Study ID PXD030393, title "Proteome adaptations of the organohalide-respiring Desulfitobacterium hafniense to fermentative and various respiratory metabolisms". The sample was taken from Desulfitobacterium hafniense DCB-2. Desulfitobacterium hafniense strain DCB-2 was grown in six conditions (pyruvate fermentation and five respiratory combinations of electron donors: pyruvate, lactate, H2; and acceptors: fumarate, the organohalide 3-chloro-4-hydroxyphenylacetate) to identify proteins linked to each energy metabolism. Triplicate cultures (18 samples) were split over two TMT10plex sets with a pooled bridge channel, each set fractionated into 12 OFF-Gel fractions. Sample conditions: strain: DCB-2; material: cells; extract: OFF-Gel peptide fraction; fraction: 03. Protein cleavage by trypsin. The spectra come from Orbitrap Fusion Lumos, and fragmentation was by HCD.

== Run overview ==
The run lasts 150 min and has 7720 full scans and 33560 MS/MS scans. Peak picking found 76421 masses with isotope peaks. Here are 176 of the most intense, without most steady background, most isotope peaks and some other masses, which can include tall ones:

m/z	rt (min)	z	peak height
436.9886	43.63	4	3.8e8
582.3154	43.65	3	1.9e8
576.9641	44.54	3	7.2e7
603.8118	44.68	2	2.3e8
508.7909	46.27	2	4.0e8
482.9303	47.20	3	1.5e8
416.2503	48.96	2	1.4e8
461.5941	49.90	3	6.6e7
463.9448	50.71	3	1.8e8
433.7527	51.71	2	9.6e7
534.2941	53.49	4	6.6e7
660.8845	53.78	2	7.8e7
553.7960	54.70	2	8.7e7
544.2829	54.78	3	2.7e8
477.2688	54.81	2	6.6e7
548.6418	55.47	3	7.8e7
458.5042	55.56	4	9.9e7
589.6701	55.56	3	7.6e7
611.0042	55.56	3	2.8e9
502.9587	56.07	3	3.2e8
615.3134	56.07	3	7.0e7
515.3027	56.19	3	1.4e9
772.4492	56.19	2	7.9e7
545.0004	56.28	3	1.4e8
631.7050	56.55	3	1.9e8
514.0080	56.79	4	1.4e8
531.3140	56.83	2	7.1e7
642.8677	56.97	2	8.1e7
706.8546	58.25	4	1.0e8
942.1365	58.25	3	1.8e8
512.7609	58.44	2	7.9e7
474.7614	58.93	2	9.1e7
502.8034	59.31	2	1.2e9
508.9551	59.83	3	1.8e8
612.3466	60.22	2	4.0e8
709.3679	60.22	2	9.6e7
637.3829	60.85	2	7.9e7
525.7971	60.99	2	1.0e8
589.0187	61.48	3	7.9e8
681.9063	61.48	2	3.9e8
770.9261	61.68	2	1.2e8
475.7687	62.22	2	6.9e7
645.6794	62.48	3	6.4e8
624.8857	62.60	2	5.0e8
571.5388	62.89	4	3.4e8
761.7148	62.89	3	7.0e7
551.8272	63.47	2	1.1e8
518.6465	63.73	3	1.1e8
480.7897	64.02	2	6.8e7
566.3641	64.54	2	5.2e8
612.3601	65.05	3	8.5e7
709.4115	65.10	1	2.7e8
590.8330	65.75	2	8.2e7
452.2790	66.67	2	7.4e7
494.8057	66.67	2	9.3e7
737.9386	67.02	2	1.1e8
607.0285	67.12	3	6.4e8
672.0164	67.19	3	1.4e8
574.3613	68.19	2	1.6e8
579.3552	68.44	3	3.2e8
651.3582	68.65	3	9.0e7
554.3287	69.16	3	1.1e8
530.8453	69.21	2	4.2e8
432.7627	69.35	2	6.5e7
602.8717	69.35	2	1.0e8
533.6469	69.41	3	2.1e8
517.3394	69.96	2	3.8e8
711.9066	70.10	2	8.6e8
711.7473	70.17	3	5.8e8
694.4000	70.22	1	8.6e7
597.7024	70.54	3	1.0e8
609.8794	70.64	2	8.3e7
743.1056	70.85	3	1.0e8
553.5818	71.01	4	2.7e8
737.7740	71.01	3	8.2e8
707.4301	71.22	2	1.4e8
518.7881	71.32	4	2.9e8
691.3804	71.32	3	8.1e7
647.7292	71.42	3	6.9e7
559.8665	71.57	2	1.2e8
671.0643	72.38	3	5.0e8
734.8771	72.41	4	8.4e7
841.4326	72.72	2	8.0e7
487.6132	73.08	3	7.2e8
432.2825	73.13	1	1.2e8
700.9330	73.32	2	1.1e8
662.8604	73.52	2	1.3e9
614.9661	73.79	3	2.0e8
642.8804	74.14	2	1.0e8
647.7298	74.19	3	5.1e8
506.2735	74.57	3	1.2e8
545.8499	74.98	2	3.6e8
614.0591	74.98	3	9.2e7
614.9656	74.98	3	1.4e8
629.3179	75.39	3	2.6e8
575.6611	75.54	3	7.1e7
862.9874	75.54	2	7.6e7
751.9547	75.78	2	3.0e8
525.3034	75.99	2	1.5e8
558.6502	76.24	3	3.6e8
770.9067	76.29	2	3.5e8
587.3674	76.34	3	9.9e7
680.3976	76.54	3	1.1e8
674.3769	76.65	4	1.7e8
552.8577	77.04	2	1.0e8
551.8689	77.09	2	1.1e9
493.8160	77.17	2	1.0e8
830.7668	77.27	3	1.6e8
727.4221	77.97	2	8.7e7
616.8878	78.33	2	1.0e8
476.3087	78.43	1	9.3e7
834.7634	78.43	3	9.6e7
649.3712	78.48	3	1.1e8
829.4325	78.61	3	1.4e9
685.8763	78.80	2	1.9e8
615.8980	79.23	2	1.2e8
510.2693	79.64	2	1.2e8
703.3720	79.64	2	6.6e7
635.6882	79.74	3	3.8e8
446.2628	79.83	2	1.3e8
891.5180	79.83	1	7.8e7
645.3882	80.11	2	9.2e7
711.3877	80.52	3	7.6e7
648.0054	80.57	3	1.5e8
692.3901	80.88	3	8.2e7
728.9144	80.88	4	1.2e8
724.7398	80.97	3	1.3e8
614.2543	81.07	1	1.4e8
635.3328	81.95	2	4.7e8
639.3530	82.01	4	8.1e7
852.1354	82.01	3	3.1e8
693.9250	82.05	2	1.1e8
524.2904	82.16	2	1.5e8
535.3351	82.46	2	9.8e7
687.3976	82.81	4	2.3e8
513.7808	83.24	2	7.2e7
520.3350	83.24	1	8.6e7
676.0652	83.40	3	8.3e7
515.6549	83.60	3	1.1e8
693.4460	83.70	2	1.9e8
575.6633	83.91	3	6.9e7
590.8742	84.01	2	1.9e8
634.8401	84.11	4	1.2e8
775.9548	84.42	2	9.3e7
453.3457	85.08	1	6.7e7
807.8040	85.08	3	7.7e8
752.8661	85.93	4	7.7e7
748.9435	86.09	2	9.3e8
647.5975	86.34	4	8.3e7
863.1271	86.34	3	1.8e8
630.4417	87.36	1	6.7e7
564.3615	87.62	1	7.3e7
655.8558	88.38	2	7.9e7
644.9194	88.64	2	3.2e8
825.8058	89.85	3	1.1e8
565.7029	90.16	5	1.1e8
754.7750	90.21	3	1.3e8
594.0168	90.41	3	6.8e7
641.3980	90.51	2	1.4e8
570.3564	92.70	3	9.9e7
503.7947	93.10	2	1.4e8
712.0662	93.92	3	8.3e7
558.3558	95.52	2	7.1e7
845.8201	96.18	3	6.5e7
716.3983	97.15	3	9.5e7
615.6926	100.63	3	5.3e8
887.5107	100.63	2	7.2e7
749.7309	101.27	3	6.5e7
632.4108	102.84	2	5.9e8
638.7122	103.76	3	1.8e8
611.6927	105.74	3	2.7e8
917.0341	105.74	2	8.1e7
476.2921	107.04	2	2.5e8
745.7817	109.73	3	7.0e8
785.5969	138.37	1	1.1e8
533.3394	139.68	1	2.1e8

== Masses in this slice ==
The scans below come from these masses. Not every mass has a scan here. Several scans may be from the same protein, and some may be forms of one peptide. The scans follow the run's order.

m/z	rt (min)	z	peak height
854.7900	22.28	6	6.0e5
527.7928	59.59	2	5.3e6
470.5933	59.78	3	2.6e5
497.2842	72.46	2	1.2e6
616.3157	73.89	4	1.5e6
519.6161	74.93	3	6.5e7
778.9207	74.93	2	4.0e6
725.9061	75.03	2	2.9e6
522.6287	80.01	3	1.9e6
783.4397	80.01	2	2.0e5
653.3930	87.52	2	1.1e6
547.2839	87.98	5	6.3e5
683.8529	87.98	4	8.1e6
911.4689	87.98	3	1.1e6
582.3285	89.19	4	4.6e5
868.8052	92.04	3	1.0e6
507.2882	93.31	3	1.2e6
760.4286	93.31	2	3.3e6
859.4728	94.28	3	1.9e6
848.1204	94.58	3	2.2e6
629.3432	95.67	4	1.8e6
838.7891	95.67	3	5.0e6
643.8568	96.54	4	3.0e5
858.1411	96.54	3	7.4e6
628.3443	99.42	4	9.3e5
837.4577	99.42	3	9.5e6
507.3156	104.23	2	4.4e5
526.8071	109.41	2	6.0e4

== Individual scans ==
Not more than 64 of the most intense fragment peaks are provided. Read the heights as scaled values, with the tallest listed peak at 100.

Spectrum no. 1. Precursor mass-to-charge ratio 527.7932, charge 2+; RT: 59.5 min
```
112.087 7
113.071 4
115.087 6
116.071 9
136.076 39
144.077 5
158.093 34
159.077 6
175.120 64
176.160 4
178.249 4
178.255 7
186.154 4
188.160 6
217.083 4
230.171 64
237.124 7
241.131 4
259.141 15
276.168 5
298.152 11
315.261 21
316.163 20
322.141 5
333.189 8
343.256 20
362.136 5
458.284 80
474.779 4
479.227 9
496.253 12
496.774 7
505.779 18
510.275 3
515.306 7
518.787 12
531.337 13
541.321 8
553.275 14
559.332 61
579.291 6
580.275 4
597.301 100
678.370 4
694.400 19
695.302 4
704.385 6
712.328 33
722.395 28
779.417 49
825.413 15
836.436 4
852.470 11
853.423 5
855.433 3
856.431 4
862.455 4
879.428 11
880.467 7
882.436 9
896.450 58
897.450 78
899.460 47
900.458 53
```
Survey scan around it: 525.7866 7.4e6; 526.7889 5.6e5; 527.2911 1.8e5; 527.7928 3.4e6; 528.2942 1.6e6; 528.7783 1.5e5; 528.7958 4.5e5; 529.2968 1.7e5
Plausible peptides:
1. (tmt)-IDTYGTR | 0.99
Source protein: Phosphoenolpyruvate carboxykinase (ATP) (pckA, B8FZX0)
Peak identities: immonium R-NH3 112.087, immonium Y 136.076, y1-NH3 158.093, internal-GT 159.077, y1 175.120, internal-DT 217.083, intact tag 230.171, y2-NH3 259.141, y2 276.168, a1 315.261, y3-NH3 316.163, internal-TYG 322.141, y3 333.189, b1 343.256, b2 458.284, y4-NH3 479.227, y4 496.253, precursor-H2O++ 518.787, a3 531.337, b3-H2O 541.321, b3 559.332, y5-H2O 579.291, y5-NH3 580.275, y5 597.301, a4 694.400, y6-NH3 695.302, b4-H2O 704.385, y6 712.328, b4 722.395, b5 779.417, a6 852.470, b6-H2O 862.455, b6 880.467

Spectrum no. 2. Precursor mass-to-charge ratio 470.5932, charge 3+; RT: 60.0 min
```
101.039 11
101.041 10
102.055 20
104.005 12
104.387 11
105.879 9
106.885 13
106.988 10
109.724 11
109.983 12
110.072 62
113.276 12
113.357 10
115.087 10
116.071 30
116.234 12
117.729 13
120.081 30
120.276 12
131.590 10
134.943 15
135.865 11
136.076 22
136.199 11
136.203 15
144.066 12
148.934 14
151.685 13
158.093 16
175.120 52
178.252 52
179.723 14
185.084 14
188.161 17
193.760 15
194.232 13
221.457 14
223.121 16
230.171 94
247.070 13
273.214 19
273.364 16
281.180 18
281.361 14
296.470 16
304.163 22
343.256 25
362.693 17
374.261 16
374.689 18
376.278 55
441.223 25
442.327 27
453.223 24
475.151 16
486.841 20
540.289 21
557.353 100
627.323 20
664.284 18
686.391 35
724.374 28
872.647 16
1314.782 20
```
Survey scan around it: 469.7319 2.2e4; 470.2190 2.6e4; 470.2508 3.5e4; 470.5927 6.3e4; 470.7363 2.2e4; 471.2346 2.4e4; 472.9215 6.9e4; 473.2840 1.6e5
Plausible peptides:
1. (tmt)-IVDEPSVHER | 0.99
Source protein: Phosphoenolpyruvate carboxykinase (ATP) (pckA, B8FZX0)
Peak identities: immonium E 102.055, immonium H 110.072, y1-NH3 158.093, y1 175.120, intact tag 230.171, y2 304.163, b1 343.256, y6++ 362.693, y3 441.223, b2 442.327, y4 540.289, b3 557.353, y5 627.323, b4 686.391, y6 724.374

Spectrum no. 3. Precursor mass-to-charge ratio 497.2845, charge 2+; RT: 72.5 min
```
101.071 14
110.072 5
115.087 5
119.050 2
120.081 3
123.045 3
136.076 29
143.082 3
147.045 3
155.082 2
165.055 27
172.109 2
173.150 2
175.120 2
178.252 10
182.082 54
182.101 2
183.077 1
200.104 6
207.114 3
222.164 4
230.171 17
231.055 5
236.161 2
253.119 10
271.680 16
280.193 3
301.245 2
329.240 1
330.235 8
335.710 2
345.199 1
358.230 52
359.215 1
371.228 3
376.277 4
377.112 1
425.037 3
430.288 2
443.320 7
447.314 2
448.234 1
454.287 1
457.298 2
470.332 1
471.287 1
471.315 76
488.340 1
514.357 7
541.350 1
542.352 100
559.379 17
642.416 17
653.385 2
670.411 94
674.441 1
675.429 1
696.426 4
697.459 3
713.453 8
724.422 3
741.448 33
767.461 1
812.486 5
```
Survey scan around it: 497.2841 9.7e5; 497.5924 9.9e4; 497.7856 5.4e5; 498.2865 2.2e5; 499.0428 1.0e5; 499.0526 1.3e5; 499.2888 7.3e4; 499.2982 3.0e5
Plausible peptides:
1. (tmt)-QLAQAAY | 0.99
Source protein: FMN-binding domain protein (Dhaf_3775, B8FRN1)
Peak identities: immonium Q 101.071, internal-AA-CO 115.087, immonium Y 136.076, internal-AA 143.082, internal-AQ-CO 172.109, y1 182.082, internal-AQ 200.104, intact tag 230.171, y2 253.119, a1 330.235, b1 358.230, a2 443.320, b2-NH3 454.287, b2 471.315, a3 514.357, b3 542.352, a4 642.416, b4-NH3 653.385, b4 670.411, a5 713.453, b5-NH3 724.422, b5 741.448, b6 812.486

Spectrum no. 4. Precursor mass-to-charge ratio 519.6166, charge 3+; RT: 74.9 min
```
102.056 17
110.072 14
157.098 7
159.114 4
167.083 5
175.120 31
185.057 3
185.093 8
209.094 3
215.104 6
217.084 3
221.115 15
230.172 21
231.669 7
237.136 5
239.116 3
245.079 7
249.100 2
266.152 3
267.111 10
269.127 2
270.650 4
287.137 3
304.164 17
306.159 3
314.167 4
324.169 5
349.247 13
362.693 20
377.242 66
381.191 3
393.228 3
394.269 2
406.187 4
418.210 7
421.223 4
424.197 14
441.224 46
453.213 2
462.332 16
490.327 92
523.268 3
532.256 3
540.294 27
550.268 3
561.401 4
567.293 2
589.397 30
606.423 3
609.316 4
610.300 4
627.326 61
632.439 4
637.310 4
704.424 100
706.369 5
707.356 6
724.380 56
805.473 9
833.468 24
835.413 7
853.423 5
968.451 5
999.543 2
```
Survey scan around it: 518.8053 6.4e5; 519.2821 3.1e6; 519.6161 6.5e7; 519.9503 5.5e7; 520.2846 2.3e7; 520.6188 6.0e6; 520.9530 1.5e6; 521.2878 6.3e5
Compared with scan 2, the neutral mass is about 147.07 Da heavier. Recurring here: scan 2's y1, y2, y3, y4, y5, y6 and y6++. Moved by the same mass: scan 2's b1 to 490.327 (b2 here), b2 to 589.397 (b3 here), b3 to 704.424 (b4 here), b4 to 833.468 (b5 here).
Plausible peptides:
1. (tmt)-FIVDEPSVHER | 0.99
Source protein: Phosphoenolpyruvate carboxykinase (ATP) (pckA, B8FZX0)
Peak identities: immonium E 102.056, immonium H 110.072, internal-PS-CO 157.098, internal-PS-H2O 167.083, y1 175.120, internal-PS 185.093, internal-VD 215.104, internal-DE-CO 217.084, y3++ 221.115, intact tag 230.172, internal-VH 237.136, internal-HE-CO 239.116, internal-DE 245.079, internal-HE-H2O 249.100, internal-HE 267.111, y4++ 270.650, y2-NH3 287.137, y2 304.164, internal-SVH-H2O 306.159, y5++ 314.167, internal-SVH 324.169, a1 349.247, y6++ 362.693, b1 377.242, y7-H2O++ 418.210, internal-PSVH 421.223, y3-NH3 424.197, y3 441.224, internal-SVHE 453.213, a2 462.332, b2 490.327, y4-NH3 523.268, y4 540.294, internal-PSVHE 550.268, a3 561.401, b3 589.397, y5-H2O 609.316, y5-NH3 610.300, y5 627.326, b4 704.424, y6-H2O 706.369, y6-NH3 707.356, y6 724.380, a5 805.473, b5 833.468, y7-H2O 835.413, y7 853.423, y8 968.451, b7-H2O 999.543

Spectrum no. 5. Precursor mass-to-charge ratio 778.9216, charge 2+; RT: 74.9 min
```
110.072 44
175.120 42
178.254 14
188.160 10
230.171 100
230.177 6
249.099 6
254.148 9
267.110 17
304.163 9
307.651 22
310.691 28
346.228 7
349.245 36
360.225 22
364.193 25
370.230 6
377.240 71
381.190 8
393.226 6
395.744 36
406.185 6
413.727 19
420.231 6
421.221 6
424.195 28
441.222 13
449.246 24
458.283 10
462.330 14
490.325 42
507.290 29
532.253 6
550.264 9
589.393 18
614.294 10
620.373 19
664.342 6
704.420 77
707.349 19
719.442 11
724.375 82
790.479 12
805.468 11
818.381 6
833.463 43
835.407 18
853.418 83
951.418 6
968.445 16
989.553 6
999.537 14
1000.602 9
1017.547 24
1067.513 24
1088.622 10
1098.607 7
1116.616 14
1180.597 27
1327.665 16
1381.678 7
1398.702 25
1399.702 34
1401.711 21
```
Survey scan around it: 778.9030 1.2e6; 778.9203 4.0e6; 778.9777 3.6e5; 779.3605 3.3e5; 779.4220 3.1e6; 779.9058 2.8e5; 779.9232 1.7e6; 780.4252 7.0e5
The same neutral mass as scan 4, at another charge and at about the same time. Shared peaks include scan 4's b4, b5, y1, y2, y3, y6, y7 and y8.
Plausible peptides:
1. (tmt)-FIVDEPSVHER | 0.99
Source protein: Phosphoenolpyruvate carboxykinase (ATP) (pckA, B8FZX0)
Peak identities: immonium H 110.072, y1 175.120, intact tag 230.171, internal-HE-H2O 249.099, internal-HE 267.110, y2 304.163, a1 349.245, b1 377.240, internal-PSVH 421.221, y3-NH3 424.195, y3 441.222, a2 462.330, b2 490.325, internal-PSVHE 550.264, b3 589.393, b4 704.420, y6-NH3 707.349, y6 724.375, a5 805.468, b5 833.463, y7-H2O 835.407, y7 853.418, y8-NH3 951.418, y8 968.445, a7 989.553, b7-H2O 999.537, b7 1017.547, y9 1067.513, a8 1088.622, b8-H2O 1098.607, b8 1116.616, y10 1180.597

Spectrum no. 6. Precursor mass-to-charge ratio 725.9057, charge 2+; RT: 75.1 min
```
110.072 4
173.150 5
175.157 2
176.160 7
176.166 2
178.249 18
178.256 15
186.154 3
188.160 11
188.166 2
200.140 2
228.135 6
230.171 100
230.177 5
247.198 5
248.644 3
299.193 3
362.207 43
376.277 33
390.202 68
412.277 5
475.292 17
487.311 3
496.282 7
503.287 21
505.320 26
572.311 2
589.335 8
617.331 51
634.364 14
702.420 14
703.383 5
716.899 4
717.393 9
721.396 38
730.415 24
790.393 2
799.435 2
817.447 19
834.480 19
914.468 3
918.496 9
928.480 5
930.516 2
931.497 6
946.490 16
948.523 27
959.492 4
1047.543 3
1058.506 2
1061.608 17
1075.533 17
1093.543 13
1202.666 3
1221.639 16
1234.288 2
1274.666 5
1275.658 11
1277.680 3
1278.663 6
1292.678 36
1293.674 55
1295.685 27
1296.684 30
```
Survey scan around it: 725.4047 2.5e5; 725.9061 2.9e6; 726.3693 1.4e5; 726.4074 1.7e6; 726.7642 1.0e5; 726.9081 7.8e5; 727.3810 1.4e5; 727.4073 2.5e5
Plausible peptides:
1. (tmt)-C(cam)INLSEEK(tmt) | 0.99
Source protein: Phosphoenolpyruvate carboxykinase (ATP) (pckA, B8FZX0)
Peak identities: internal-IN-CO 200.140, internal-IN 228.135, intact tag 230.171, a1 362.207, y1 376.277, b1 390.202, a2 475.292, y2-H2O 487.311, b2 503.287, y2 505.320, a3 589.335, b3 617.331, y3 634.364, a4 702.420, y4-H2O 703.383, precursor-H2O++ 716.899, precursor-NH3++ 717.393, y4 721.396, b4 730.415, b5-H2O 799.435, b5 817.447, y5 834.480, a6 918.496, b6-H2O 928.480, y6-H2O 930.516, y6-NH3 931.497, b6 946.490, y6 948.523, a7 1047.543, b7-NH3 1058.506, y7 1061.608, b7 1075.533

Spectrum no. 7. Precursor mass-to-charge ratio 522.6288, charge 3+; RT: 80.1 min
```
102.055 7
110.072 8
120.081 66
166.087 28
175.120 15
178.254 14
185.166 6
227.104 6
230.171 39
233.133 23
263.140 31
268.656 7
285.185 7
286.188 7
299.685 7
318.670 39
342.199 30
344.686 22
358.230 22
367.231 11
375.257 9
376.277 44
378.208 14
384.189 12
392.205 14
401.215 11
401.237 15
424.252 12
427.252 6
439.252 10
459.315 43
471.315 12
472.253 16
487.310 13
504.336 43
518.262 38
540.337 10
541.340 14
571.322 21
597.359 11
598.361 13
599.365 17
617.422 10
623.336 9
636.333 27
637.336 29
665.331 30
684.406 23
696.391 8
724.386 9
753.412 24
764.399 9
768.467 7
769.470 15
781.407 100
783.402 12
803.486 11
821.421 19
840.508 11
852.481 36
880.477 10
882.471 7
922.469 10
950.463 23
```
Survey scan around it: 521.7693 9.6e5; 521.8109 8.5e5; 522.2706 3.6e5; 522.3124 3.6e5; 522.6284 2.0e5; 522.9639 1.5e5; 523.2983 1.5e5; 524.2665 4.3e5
Plausible peptides:
1. (tmt)-HGPDFVLVAPER | 0.99
Source protein: DNA-directed RNA polymerase subunit beta (rpoB, B8G1V8)
Peak identities: immonium E 102.055, immonium H 110.072, immonium F 120.081, y1 175.120, intact tag 230.171, b4++ 318.670, b1 367.231, y3-NH3 384.189, b5++ 392.205, y3 401.215, b2 424.252, y4 472.253, y5 571.322, b4 636.333, y6 684.406, b5 783.402, b6 882.471

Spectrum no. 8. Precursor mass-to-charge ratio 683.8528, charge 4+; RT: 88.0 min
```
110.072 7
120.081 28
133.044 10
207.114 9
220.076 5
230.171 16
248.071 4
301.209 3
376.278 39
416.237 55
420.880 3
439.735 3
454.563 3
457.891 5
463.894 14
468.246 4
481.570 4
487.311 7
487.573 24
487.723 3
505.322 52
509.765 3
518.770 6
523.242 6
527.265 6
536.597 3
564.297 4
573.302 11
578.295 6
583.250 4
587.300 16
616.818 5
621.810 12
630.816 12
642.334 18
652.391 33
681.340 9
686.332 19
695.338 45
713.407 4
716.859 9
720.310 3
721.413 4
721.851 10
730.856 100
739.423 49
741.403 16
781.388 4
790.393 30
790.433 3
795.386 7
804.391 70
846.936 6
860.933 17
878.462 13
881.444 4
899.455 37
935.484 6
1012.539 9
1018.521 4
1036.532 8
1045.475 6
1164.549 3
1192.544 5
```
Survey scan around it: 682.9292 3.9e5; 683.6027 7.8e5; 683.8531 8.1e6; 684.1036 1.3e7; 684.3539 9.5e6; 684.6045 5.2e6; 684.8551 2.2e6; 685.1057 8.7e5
Plausible peptides:
1. (tmt)-ADPEVHGTHSEAFIIC(cam)SFEK(tmt) | 0.99
Source protein: Phosphoenolpyruvate carboxykinase (ATP) (pckA, B8FZX0)
Peak identities: immonium H 110.072, immonium F 120.081, immonium C(cam) 133.044, internal-C(cam)S-CO 220.076, intact tag 230.171, internal-C(cam)S 248.071, b1 301.209, y1 376.278, b2 416.237, b10+++ 420.880, b6++ 439.735, b11+++ 463.894, b7++ 468.246, y2-H2O 487.311, b12+++ 487.573, y2 505.322, b8-H2O++ 509.765, b8++ 518.770, b13+++ 536.597, b9-H2O++ 578.295, b9++ 587.300, b10-H2O++ 621.810, b10++ 630.816, b4 642.334, y3 652.391, b11-H2O++ 686.332, b11++ 695.338, a5 713.407, y4-H2O 721.413, b12-H2O++ 721.851, b12++ 730.856, y4 739.423, b5 741.403, b13-H2O++ 795.386, b13++ 804.391, b14++ 860.933, b6 878.462, y5-H2O 881.444, y5 899.455, b7 935.484, y6 1012.539, b8-H2O 1018.521, b8 1036.532

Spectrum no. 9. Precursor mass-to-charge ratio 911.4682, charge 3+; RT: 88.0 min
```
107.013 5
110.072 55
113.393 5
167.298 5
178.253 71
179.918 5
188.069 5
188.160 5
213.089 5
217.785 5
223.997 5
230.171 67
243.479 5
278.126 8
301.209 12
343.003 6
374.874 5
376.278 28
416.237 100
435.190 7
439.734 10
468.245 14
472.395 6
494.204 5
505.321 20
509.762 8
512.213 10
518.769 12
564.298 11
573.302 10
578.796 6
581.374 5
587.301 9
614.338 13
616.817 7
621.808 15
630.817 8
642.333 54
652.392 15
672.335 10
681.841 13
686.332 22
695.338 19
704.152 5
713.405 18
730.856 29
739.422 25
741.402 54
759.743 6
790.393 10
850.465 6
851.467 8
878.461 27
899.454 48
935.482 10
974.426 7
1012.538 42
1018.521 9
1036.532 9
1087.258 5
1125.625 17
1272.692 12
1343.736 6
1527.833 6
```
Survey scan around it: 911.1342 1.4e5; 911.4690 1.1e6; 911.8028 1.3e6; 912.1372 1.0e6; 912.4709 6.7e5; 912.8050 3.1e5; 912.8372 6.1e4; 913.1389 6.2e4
The same neutral mass as scan 8, in a different charge state and at about the same time. Shared peaks include scan 8's b11++, b12++, y1, y2, y3, y4, y5 and y6.
Plausible peptides:
1. (tmt)-ADPEVHGTHSEAFIIC(cam)SFEK(tmt) | 0.99
Source protein: Phosphoenolpyruvate carboxykinase (ATP) (pckA, B8FZX0)
Peak identities: immonium H 110.072, internal-DP 213.089, intact tag 230.171, b1 301.209, y1 376.278, b2 416.237, internal-SEAF 435.190, b6++ 439.734, b7++ 468.245, y2 505.321, b8-H2O++ 509.762, b8++ 518.769, b9++ 587.301, a4 614.338, b10-H2O++ 621.808, b10++ 630.817, b4 642.333, y3 652.392, b11-H2O++ 686.332, b11++ 695.338, a5 713.405, b12++ 730.856, y4 739.422, b5 741.402, a6 850.465, b6 878.461, y5 899.454, b7 935.482, y6 1012.538, b8-H2O 1018.521, b8 1036.532, y7 1125.625, y8 1272.692, y9 1343.736

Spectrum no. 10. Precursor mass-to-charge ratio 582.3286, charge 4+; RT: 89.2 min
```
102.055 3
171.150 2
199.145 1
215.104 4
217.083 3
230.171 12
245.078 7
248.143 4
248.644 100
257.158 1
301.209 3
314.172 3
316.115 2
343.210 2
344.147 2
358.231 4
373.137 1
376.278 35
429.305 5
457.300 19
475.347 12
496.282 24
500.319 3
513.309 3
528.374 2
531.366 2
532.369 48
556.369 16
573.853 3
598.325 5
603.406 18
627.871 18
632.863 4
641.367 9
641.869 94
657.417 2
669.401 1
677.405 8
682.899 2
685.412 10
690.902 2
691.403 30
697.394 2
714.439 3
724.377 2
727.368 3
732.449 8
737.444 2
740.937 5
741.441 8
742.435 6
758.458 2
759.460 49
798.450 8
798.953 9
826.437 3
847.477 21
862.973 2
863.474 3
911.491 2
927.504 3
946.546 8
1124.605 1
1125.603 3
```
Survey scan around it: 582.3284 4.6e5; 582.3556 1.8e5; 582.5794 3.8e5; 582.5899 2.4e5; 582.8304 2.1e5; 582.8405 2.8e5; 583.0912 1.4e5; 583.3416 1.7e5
Plausible peptides:
1. (tmt)-SPLDK(tmt)FIVDEPSVHER | 0.90
Source protein: Phosphoenolpyruvate carboxykinase (ATP) (pckA, B8FZX0)
Peak identities: immonium E 102.055, intact tag 230.171, b5++ 500.319, b6++ 573.853, y6 724.377, b9++ 737.444

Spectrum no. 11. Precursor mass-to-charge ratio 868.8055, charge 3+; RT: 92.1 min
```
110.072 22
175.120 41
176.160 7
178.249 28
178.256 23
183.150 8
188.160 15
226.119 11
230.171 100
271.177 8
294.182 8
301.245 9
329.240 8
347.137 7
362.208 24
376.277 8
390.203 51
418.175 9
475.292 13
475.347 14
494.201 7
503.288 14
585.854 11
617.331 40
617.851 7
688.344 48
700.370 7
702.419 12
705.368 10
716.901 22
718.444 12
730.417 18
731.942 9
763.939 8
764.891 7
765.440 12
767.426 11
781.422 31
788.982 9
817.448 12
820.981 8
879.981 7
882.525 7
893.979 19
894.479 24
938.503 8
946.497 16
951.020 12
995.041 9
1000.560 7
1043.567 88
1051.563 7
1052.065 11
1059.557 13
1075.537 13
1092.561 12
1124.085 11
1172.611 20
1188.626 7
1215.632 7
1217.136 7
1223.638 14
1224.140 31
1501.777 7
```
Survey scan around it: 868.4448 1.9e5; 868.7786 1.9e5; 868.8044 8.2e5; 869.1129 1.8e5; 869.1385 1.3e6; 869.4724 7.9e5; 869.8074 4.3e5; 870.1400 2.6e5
Relative to scan 6, this peptide measures about 1153.60 Da heavier. Recurring here: that scan's b1, b2, b3, b4, b5, b6 and b7.
Plausible peptides:
1. (tmt)-C(cam)INLSEEK(tmt)EPQIW(diox)QAIR | 0.90
Source protein: Phosphoenolpyruvate carboxykinase (ATP) (pckA, B8FZX0)
Peak identities: y1 175.120, internal-PQ 226.119, intact tag 230.171, y2-NH3 271.177, internal-W(diox)Q 347.137, a1 362.208, b1 390.203, internal-W(diox)QA 418.175, a2 475.292, b2 503.288, b3 617.331, y5-NH3 688.344, a4 702.419, y5 705.368, b8++ 716.901, b4 730.417, y10++ 765.440, b9++ 781.422, b5 817.448, b11++ 893.979, y12++ 894.479, b6 946.497, y8 1043.567, y15++ 1051.563, y15++ M+1 1052.065, b13++ 1059.557, b7 1075.537, y9 1172.611

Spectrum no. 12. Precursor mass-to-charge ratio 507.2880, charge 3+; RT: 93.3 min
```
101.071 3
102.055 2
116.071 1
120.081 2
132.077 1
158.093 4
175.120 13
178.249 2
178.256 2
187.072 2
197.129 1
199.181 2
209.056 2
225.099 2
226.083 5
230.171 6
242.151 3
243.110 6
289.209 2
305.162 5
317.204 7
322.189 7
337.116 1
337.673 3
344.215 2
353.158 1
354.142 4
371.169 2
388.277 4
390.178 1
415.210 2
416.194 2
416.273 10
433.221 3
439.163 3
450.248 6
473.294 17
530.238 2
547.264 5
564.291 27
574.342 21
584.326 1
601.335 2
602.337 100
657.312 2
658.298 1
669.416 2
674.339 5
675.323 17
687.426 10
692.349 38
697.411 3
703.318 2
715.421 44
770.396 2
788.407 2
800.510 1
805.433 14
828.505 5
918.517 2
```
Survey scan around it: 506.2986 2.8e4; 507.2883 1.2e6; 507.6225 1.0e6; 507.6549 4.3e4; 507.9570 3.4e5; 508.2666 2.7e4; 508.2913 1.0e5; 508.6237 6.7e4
Plausible peptides:
1. (tmt)-SVGELLQNQFR | 0.99
Source protein: DNA-directed RNA polymerase subunit beta (rpoB, B8G1V8)
Peak identities: immonium Q 101.071, immonium E 102.055, immonium F 120.081, y1-NH3 158.093, y1 175.120, internal-GE 187.072, intact tag 230.171, internal-LQ 242.151, internal-QN 243.110, a1 289.209, y2-NH3 305.162, b1 317.204, y2 322.189, internal-QNQ 371.169, a2 388.277, internal-NQF 390.178, b2 416.273, y3-NH3 433.221, y3 450.248, b3 473.294, y4-NH3 547.264, y4 564.291, a4 574.342, b4-H2O 584.326, b4 602.337, y5-NH3 675.323, a5 687.426, y5 692.349, b5-H2O 697.411, b5 715.421, y6-NH3 788.407, a6 800.510, y6 805.433, b6 828.505, y7 918.517

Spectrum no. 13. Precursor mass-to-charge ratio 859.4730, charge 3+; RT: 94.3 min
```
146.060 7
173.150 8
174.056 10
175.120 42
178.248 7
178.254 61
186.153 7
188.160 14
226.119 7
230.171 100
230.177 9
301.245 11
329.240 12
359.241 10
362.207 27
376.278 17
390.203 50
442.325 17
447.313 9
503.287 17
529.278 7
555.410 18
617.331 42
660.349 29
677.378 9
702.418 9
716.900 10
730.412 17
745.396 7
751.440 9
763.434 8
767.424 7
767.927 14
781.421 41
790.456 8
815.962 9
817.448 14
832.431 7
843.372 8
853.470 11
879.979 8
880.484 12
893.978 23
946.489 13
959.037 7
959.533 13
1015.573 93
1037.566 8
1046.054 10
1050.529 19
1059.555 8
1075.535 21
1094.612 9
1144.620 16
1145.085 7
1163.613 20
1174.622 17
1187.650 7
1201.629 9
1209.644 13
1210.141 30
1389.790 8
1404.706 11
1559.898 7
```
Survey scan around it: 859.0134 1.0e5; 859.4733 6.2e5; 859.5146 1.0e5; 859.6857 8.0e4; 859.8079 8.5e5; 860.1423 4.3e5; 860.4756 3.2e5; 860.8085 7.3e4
Relative to scan 11, the neutral mass is about 28.00 Da lighter. Shared peaks include scan 11's b4, b5, b6, b7, b8++, b9++, b11++ and y1. Shifted by that mass, divided by the ion's charge: scan 11's y5 to 677.378, y8 to 1015.573, y9 to 1144.620, y10++ to 751.440, y12++ to 880.484.
Plausible peptides:
1. (tmt)-C(cam)INLSEEK(tmt)EPQIW(kyn)QAIR | 0.85
Source protein: Phosphoenolpyruvate carboxykinase (ATP) (pckA, B8FZX0)
Peak identities: y1 175.120, internal-PQ 226.119, intact tag 230.171, y3 359.241, a1 362.207, b1 390.203, b2 503.287, internal-PQIW(kyn) 529.278, b3 617.331, y5-NH3 660.349, y5 677.378, a4 702.418, b8++ 716.900, b4 730.412, internal-EEK(tmt)E 745.396, y10++ 751.440, b9++ 781.421, y6 790.456, y11++ 815.962, b5 817.448, precursor-H2O+++ 853.470, y12++ 880.484, b11++ 893.978, b6 946.489, y8 1015.573, y15++ 1037.566, b7 1075.535, y9 1144.620

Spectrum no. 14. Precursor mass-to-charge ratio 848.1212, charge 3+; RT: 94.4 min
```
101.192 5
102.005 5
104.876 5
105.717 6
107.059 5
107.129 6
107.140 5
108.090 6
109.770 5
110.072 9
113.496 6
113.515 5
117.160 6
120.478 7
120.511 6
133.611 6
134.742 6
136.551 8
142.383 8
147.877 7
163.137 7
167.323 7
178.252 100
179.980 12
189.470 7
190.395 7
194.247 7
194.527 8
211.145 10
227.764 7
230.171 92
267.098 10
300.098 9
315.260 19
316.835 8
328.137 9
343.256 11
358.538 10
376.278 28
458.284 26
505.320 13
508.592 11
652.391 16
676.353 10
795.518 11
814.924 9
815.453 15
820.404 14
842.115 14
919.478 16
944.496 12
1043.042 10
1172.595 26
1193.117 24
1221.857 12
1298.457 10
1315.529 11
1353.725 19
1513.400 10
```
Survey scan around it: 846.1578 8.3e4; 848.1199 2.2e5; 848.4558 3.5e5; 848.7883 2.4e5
Plausible peptides:
1. (tmt)-IDW(diox)GSVNRPIAQEYFEK(tmt) | 0.90
Source protein: Phosphoenolpyruvate carboxykinase (ATP) (pckA, B8FZX0)
Peak identities: intact tag 230.171, a1 315.260, b1 343.256, y1 376.278, b2 458.284, y2 505.320, y3 652.391, b3 676.353, y4 815.453, b5 820.404, precursor-H2O+++ 842.115, b6 919.478, y5 944.496, y15++ 1043.042, b8-NH3 1172.595, y9 1353.725

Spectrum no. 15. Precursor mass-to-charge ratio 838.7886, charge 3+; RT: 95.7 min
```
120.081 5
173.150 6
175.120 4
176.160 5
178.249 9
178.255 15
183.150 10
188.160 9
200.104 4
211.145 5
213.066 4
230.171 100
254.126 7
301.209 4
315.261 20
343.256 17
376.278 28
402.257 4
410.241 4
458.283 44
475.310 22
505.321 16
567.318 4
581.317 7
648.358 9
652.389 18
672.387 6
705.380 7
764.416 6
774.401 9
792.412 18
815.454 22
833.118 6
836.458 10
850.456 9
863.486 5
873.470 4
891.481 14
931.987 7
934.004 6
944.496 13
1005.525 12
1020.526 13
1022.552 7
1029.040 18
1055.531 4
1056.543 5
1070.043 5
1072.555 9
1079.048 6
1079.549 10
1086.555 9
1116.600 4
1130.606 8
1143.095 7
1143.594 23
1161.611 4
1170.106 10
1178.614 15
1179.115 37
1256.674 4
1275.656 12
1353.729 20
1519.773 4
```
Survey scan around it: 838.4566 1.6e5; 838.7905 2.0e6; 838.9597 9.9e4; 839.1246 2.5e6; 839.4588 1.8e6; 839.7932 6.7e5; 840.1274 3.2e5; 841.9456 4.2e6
Relative to scan 14, this peptide measures about 28.00 Da lighter. The peaks in common include scan 14's b1, b2, y1, y2, y3, y4, y5 and y9. Shifted by that mass, divided by the ion's charge: that scan's b3 to 648.358, b5 to 792.412, b6 to 891.481, y15++ to 1029.040.
Plausible peptides:
1. (tmt)-IDW(kyn)GSVNRPIAQEYFEK(tmt) | 0.90
Source protein: Phosphoenolpyruvate carboxykinase (ATP) (pckA, B8FZX0)
Peak identities: immonium F 120.081, internal-PI-CO 183.150, internal-AQ 200.104, internal-PI 211.145, intact tag 230.171, a1 315.261, b1 343.256, y1 376.278, internal-PIAQ 410.241, b2 458.283, y2 505.321, b8++ 581.317, b3 648.358, y3 652.389, b4 705.380, a5 764.416, b5-H2O 774.401, b5 792.412, y4 815.454, precursor-NH3+++ 833.118, b13++ 850.456, a6 863.486, b6-H2O 873.470, b6 891.481, b14++ 931.987, y14++ 934.004, y5 944.496, b7 1005.525, y15-NH3++ 1020.526, y15++ 1029.040, y6-NH3 1055.531, y6-NH3 M+1 1056.543, b16++ 1070.043, y6 1072.555, y16++ 1086.555, y7 1143.594, y8 1256.674, y9 1353.729

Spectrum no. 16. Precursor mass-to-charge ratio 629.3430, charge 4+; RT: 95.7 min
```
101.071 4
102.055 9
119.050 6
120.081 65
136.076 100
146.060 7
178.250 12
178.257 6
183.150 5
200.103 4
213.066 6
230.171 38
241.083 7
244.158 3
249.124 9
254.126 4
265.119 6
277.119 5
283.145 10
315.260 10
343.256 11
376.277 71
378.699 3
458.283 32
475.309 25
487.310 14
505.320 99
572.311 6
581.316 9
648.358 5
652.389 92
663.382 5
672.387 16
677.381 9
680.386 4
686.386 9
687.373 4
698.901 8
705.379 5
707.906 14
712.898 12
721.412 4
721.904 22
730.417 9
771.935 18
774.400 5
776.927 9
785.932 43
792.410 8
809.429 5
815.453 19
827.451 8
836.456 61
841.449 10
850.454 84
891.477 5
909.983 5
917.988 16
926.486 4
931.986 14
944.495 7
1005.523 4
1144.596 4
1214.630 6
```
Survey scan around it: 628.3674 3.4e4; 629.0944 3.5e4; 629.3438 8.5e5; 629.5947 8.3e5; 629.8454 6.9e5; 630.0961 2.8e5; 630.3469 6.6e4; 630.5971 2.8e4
Same neutral mass as scan 15, at another charge and at about the same time. Shared peaks include scan 15's b8++, b13++, b14++, y1, y2, y3, y4 and y5.
Plausible peptides:
1. (tmt)-IDW(kyn)GSVNRPIAQEYFEK(tmt) | 0.90
Source protein: Phosphoenolpyruvate carboxykinase (ATP) (pckA, B8FZX0)
Peak identities: immonium Q 101.071, immonium E 102.055, immonium F 120.081, immonium Y 136.076, internal-AQ 200.103, intact tag 230.171, y2-H2O++ 244.158, internal-FE-CO 249.124, internal-FE 277.119, a1 315.260, b1 343.256, y1 376.277, b2 458.283, y2-H2O 487.310, y2 505.320, b8-H2O++ 572.311, b8++ 581.316, b3 648.358, y3 652.389, b10-H2O++ 677.381, b10++ 686.386, b4-H2O 687.373, b4 705.379, b11-H2O++ 712.898, b11++ 721.904, b5-H2O 774.400, b12-H2O++ 776.927, b12++ 785.932, b5 792.410, y4 815.453, b13-H2O++ 841.449, b13++ 850.454, b6 891.477, y5-H2O 926.486, b14++ 931.986, y5 944.495, b7 1005.523, b8-NH3 1144.596

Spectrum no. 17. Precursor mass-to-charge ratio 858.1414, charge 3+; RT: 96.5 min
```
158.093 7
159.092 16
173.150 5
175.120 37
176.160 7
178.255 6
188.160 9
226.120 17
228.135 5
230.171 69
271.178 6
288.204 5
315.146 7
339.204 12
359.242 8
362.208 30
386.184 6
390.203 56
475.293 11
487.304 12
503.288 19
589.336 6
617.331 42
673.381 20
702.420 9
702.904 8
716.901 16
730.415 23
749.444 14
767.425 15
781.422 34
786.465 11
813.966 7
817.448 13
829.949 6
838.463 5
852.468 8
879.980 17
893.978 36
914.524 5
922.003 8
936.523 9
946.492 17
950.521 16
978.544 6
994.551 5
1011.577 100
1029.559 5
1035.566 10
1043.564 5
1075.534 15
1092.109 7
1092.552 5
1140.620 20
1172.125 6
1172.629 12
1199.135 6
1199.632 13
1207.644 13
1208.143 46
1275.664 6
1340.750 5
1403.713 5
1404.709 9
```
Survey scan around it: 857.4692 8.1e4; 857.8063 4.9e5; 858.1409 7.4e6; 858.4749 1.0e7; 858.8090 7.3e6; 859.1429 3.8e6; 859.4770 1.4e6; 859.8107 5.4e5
Compared with scan 13, the neutral mass is about 3.99 Da lighter. The peaks in common include scan 13's b5, b6, b7, b8++, b9++, b11++, y1 and y3. Moved by the same mass, divided by the ion's charge: that scan's y5 to 673.381, y6 to 786.465, y8 to 1011.577, y9 to 1140.620, y10++ to 749.444.
Plausible peptides:
1. (tmt)-C(cam)INLSEEK(tmt)EPQIWQAIR | 0.99
Source protein: Phosphoenolpyruvate carboxykinase (ATP) (pckA, B8FZX0)
Peak identities: y1-NH3 158.093, immonium W 159.092, y1 175.120, internal-PQ 226.120, internal-IN 228.135, intact tag 230.171, y2-NH3 271.178, y2 288.204, internal-WQ 315.146, internal-PQI 339.204, y3 359.242, a1 362.208, internal-WQA 386.184, b1 390.203, a2 475.293, y4 487.304, b2 503.288, a3 589.336, b3 617.331, y5 673.381, a4 702.420, b8++ 716.901, b4 730.415, y10++ 749.444, b9++ 781.422, y6 786.465, y11++ 813.966, b5 817.448, b10++ 829.949, precursor-NH3+++ 852.468, b11++ 893.978, y7 914.524, y13++ 922.003, b6 946.492, b12++ 950.521, y14++ 978.544, y8-NH3 994.551, y8 1011.577, y15++ 1035.566, b13++ 1043.564, b7 1075.534, y16++ 1092.109, y9 1140.620

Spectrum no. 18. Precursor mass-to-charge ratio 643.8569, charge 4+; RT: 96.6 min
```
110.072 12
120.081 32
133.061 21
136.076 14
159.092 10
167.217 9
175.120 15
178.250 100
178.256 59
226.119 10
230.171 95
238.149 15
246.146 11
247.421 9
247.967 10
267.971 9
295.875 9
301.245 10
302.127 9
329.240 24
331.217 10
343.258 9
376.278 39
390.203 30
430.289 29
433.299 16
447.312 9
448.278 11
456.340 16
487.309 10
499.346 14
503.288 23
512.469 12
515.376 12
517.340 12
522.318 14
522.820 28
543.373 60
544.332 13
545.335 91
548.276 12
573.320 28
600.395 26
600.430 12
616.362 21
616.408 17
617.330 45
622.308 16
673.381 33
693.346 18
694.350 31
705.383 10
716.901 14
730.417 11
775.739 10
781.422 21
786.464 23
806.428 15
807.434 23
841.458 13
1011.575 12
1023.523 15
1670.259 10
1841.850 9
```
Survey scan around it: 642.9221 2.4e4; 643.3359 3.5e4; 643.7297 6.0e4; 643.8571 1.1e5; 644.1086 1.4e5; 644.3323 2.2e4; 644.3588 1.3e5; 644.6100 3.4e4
The same neutral mass as scan 17, at another charge and at about the same time. Shared peaks include scan 17's b3, b4, b8++, b9++, y1, y5, y6 and y8.
Plausible peptides:
1. (tmt)-C(cam)INLSEEK(tmt)EPQIWQAIR | 0.99
Source protein: Phosphoenolpyruvate carboxykinase (ATP) (pckA, B8FZX0)
Peak identities: immonium W 159.092, y1 175.120, intact tag 230.171, b1 390.203, b2 503.288, b3 617.330, y5 673.381, b8++ 716.901, b4 730.417, b9++ 781.422, y6 786.464, y8 1011.575

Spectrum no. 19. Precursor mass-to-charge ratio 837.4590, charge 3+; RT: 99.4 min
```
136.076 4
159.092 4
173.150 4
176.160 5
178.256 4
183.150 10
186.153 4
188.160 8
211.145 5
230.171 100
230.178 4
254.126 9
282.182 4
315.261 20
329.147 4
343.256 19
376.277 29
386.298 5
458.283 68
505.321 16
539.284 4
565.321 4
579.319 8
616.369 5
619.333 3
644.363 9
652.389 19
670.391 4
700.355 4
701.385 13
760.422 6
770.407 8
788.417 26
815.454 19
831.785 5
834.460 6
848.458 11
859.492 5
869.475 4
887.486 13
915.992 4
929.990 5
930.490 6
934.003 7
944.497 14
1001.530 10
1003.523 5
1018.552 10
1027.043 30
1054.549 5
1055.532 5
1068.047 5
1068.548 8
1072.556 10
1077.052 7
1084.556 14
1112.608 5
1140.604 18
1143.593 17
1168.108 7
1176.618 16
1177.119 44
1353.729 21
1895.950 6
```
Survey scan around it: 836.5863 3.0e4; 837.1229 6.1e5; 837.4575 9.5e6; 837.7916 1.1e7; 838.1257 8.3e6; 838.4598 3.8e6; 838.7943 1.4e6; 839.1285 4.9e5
Relative to scan 16, this peptide measures about 3.99 Da lighter. Recurring here: that scan's b1, b2, y1, y2, y3, y4 and y5. Shifted by that mass: scan 16's b3 to 644.363, b4 to 701.385, b5 to 788.417, b6 to 887.486, b7 to 1001.530.
Plausible peptides:
1. (tmt)-IDWGSVNRPIAQEYFEK(tmt) | 0.99
Source protein: Phosphoenolpyruvate carboxykinase (ATP) (pckA, B8FZX0)
Peak identities: immonium Y 136.076, immonium W 159.092, internal-PI-CO 183.150, internal-PI 211.145, intact tag 230.171, internal-PIA 282.182, a1 315.261, internal-AQE 329.147, b1 343.256, y1 376.277, b2 458.283, y2 505.321, internal-PIAQE 539.284, b8++ 579.319, a3 616.369, b9-NH3++ 619.333, b3 644.363, y3 652.389, b4 701.385, a5 760.422, b5-H2O 770.407, b5 788.417, y4 815.454, precursor-NH3+++ 831.785, b13++ 848.458, a6 859.492, b6-H2O 869.475, b6 887.486, b14++ 929.990, b14++ M+1 930.490, y14++ 934.003, y5 944.497, b7 1001.530, b15++ 1003.523, y15++ 1027.043, y6-H2O 1054.549, y6-NH3 1055.532, b16++ 1068.047, b16++ M+1 1068.548, y6 1072.556, y16++ 1084.556, b8-NH3 1140.604, y7 1143.593, y9 1353.729

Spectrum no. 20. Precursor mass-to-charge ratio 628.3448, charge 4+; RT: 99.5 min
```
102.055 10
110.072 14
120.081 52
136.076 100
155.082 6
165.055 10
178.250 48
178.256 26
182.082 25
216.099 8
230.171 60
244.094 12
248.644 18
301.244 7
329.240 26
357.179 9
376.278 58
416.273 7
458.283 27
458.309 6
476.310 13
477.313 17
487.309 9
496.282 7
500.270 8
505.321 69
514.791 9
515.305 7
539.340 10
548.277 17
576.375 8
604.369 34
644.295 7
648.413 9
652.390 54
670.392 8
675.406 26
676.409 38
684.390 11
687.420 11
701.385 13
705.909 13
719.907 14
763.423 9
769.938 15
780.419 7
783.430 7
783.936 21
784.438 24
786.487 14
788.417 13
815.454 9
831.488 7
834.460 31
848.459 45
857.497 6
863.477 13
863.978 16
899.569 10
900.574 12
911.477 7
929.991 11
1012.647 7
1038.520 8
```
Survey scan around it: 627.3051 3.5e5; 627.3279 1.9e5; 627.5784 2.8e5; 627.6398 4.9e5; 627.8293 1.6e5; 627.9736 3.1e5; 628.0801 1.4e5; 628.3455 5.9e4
The same neutral mass as scan 19, in a different charge state and at about the same time. The peaks in common include that scan's b4, b5, b13++, b14++, y1, y2, y3 and y4.
Plausible peptides:
1. (tmt)-IDWGSVNRPIAQEYFEK(tmt) | 0.99
Source protein: Phosphoenolpyruvate carboxykinase (ATP) (pckA, B8FZX0)
Peak identities: immonium E 102.055, immonium F 120.081, immonium Y 136.076, intact tag 230.171, y1 376.278, b2 458.283, y2-H2O 487.309, y2 505.321, y3 652.390, b10++ 684.390, b4 701.385, b11++ 719.907, b12++ 783.936, b12++ M+1 784.438, b5 788.417, y4 815.454, b13++ 848.459, b14++ 929.991

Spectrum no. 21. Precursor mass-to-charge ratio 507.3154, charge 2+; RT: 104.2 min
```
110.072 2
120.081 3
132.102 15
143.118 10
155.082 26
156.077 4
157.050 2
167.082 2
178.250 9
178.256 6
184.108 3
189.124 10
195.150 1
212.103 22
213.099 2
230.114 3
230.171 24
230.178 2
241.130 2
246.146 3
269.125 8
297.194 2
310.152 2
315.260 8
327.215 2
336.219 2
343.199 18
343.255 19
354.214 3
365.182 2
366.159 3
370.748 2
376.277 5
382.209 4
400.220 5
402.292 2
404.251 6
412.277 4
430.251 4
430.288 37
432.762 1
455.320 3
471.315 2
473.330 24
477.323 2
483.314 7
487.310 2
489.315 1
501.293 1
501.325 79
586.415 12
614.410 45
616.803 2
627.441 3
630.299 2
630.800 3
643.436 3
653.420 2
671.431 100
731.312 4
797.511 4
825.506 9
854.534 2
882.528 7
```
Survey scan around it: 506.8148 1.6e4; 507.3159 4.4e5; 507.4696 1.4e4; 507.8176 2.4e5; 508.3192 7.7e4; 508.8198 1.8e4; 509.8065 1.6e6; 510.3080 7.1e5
Plausible peptides:
1. (tmt)-LSALGPGGL | 0.99
Source protein: DNA-directed RNA polymerase subunit beta (rpoB, B8G1V8)
Peak identities: y1 132.102, internal-GP 155.082, y2 189.124, internal-GPG 212.103, intact tag 230.171, y3 246.146, internal-GPGG 269.125, a1 315.260, y4 343.199, b1 343.255, y5 400.220, a2 402.292, b2-H2O 412.277, b2 430.288, a3 473.330, b3-H2O 483.314, b3 501.325, a4 586.415, b4 614.410, a5 643.436, b5-H2O 653.420, b5 671.431, a7 797.511, b7 825.506, a8 854.534, b8 882.528

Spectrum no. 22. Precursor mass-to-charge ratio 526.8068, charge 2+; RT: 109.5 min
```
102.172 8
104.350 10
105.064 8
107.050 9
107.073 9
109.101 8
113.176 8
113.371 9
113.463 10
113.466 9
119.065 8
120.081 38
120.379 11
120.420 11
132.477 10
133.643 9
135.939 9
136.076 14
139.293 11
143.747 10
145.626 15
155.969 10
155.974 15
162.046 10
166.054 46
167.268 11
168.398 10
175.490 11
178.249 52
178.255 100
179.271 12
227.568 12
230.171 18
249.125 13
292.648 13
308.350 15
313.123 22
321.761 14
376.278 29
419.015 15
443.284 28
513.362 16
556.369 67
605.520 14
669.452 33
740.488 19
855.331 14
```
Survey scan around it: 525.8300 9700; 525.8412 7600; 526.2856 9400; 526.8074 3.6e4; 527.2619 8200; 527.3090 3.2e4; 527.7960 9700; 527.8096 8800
Plausible peptides:
1. (tmt)-NVLIAFM(ox) | 0.98
Source protein: DNA-directed RNA polymerase subunit beta (rpoB, B8G1V8)
Peak identities: immonium F 120.081, y1 166.054, intact tag 230.171, y2-CH4SO 249.125, y2 313.123, b2 443.284, b3 556.369, b4 669.452, b5 740.488

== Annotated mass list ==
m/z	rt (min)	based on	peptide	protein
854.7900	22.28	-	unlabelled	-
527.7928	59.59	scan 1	(tmt)-IDTYGTR	pckA
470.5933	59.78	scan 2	(tmt)-IVDEPSVHER	pckA
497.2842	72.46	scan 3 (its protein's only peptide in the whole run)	(tmt)-QLAQAAY	FMN-binding domain protein (B8FRN1) (rests on one peptide)
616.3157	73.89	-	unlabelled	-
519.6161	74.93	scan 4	(tmt)-FIVDEPSVHER	pckA
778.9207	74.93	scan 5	(tmt)-FIVDEPSVHER	pckA
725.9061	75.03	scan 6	(tmt)-C(cam)INLSEEK(tmt)	pckA
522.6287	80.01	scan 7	(tmt)-HGPDFVLVAPER	rpoB
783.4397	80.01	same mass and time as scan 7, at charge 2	(tmt)-HGPDFVLVAPER	rpoB
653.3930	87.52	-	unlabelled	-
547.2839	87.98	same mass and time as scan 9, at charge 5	(tmt)-ADPEVHGTHSEAFIIC(cam)SFEK(tmt)	pckA
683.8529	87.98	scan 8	(tmt)-ADPEVHGTHSEAFIIC(cam)SFEK(tmt)	pckA
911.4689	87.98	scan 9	(tmt)-ADPEVHGTHSEAFIIC(cam)SFEK(tmt)	pckA
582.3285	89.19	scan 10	(tmt)-SPLDK(tmt)FIVDEPSVHER	pckA
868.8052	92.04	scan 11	(tmt)-C(cam)INLSEEK(tmt)EPQIW(diox)QAIR	pckA
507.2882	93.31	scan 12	(tmt)-SVGELLQNQFR	rpoB
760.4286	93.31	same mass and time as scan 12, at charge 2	(tmt)-SVGELLQNQFR	rpoB
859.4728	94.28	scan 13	(tmt)-C(cam)INLSEEK(tmt)EPQIW(kyn)QAIR	pckA
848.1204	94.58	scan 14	(tmt)-IDW(diox)GSVNRPIAQEYFEK(tmt)	pckA
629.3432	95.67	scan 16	(tmt)-IDW(kyn)GSVNRPIAQEYFEK(tmt)	pckA
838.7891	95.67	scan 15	(tmt)-IDW(kyn)GSVNRPIAQEYFEK(tmt)	pckA
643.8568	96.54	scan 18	(tmt)-C(cam)INLSEEK(tmt)EPQIWQAIR	pckA
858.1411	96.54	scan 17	(tmt)-C(cam)INLSEEK(tmt)EPQIWQAIR	pckA
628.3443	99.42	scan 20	(tmt)-IDWGSVNRPIAQEYFEK(tmt)	pckA
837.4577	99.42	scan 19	(tmt)-IDWGSVNRPIAQEYFEK(tmt)	pckA
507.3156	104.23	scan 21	(tmt)-LSALGPGGL	rpoB
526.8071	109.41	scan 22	(tmt)-NVLIAFM(ox)	rpoB

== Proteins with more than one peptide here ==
- Scans 1, 2, 4, 5, 6, 8, 9, 10, 11, 13, 14, 15, 16, 17, 18, 19 and 20: 8 peptides of Phosphoenolpyruvate carboxykinase (ATP) (pckA, B8FZX0). These scans cover residues 43-75, 149-168, 260-276 and 400-406 of its 513 residues.
- Scans 7, 12, 21 and 22: 4 peptides of DNA-directed RNA polymerase subunit beta (rpoB, B8G1V8). These scans cover residues 323-333, 398-406, 506-517 and 660-666 of its 1115 residues.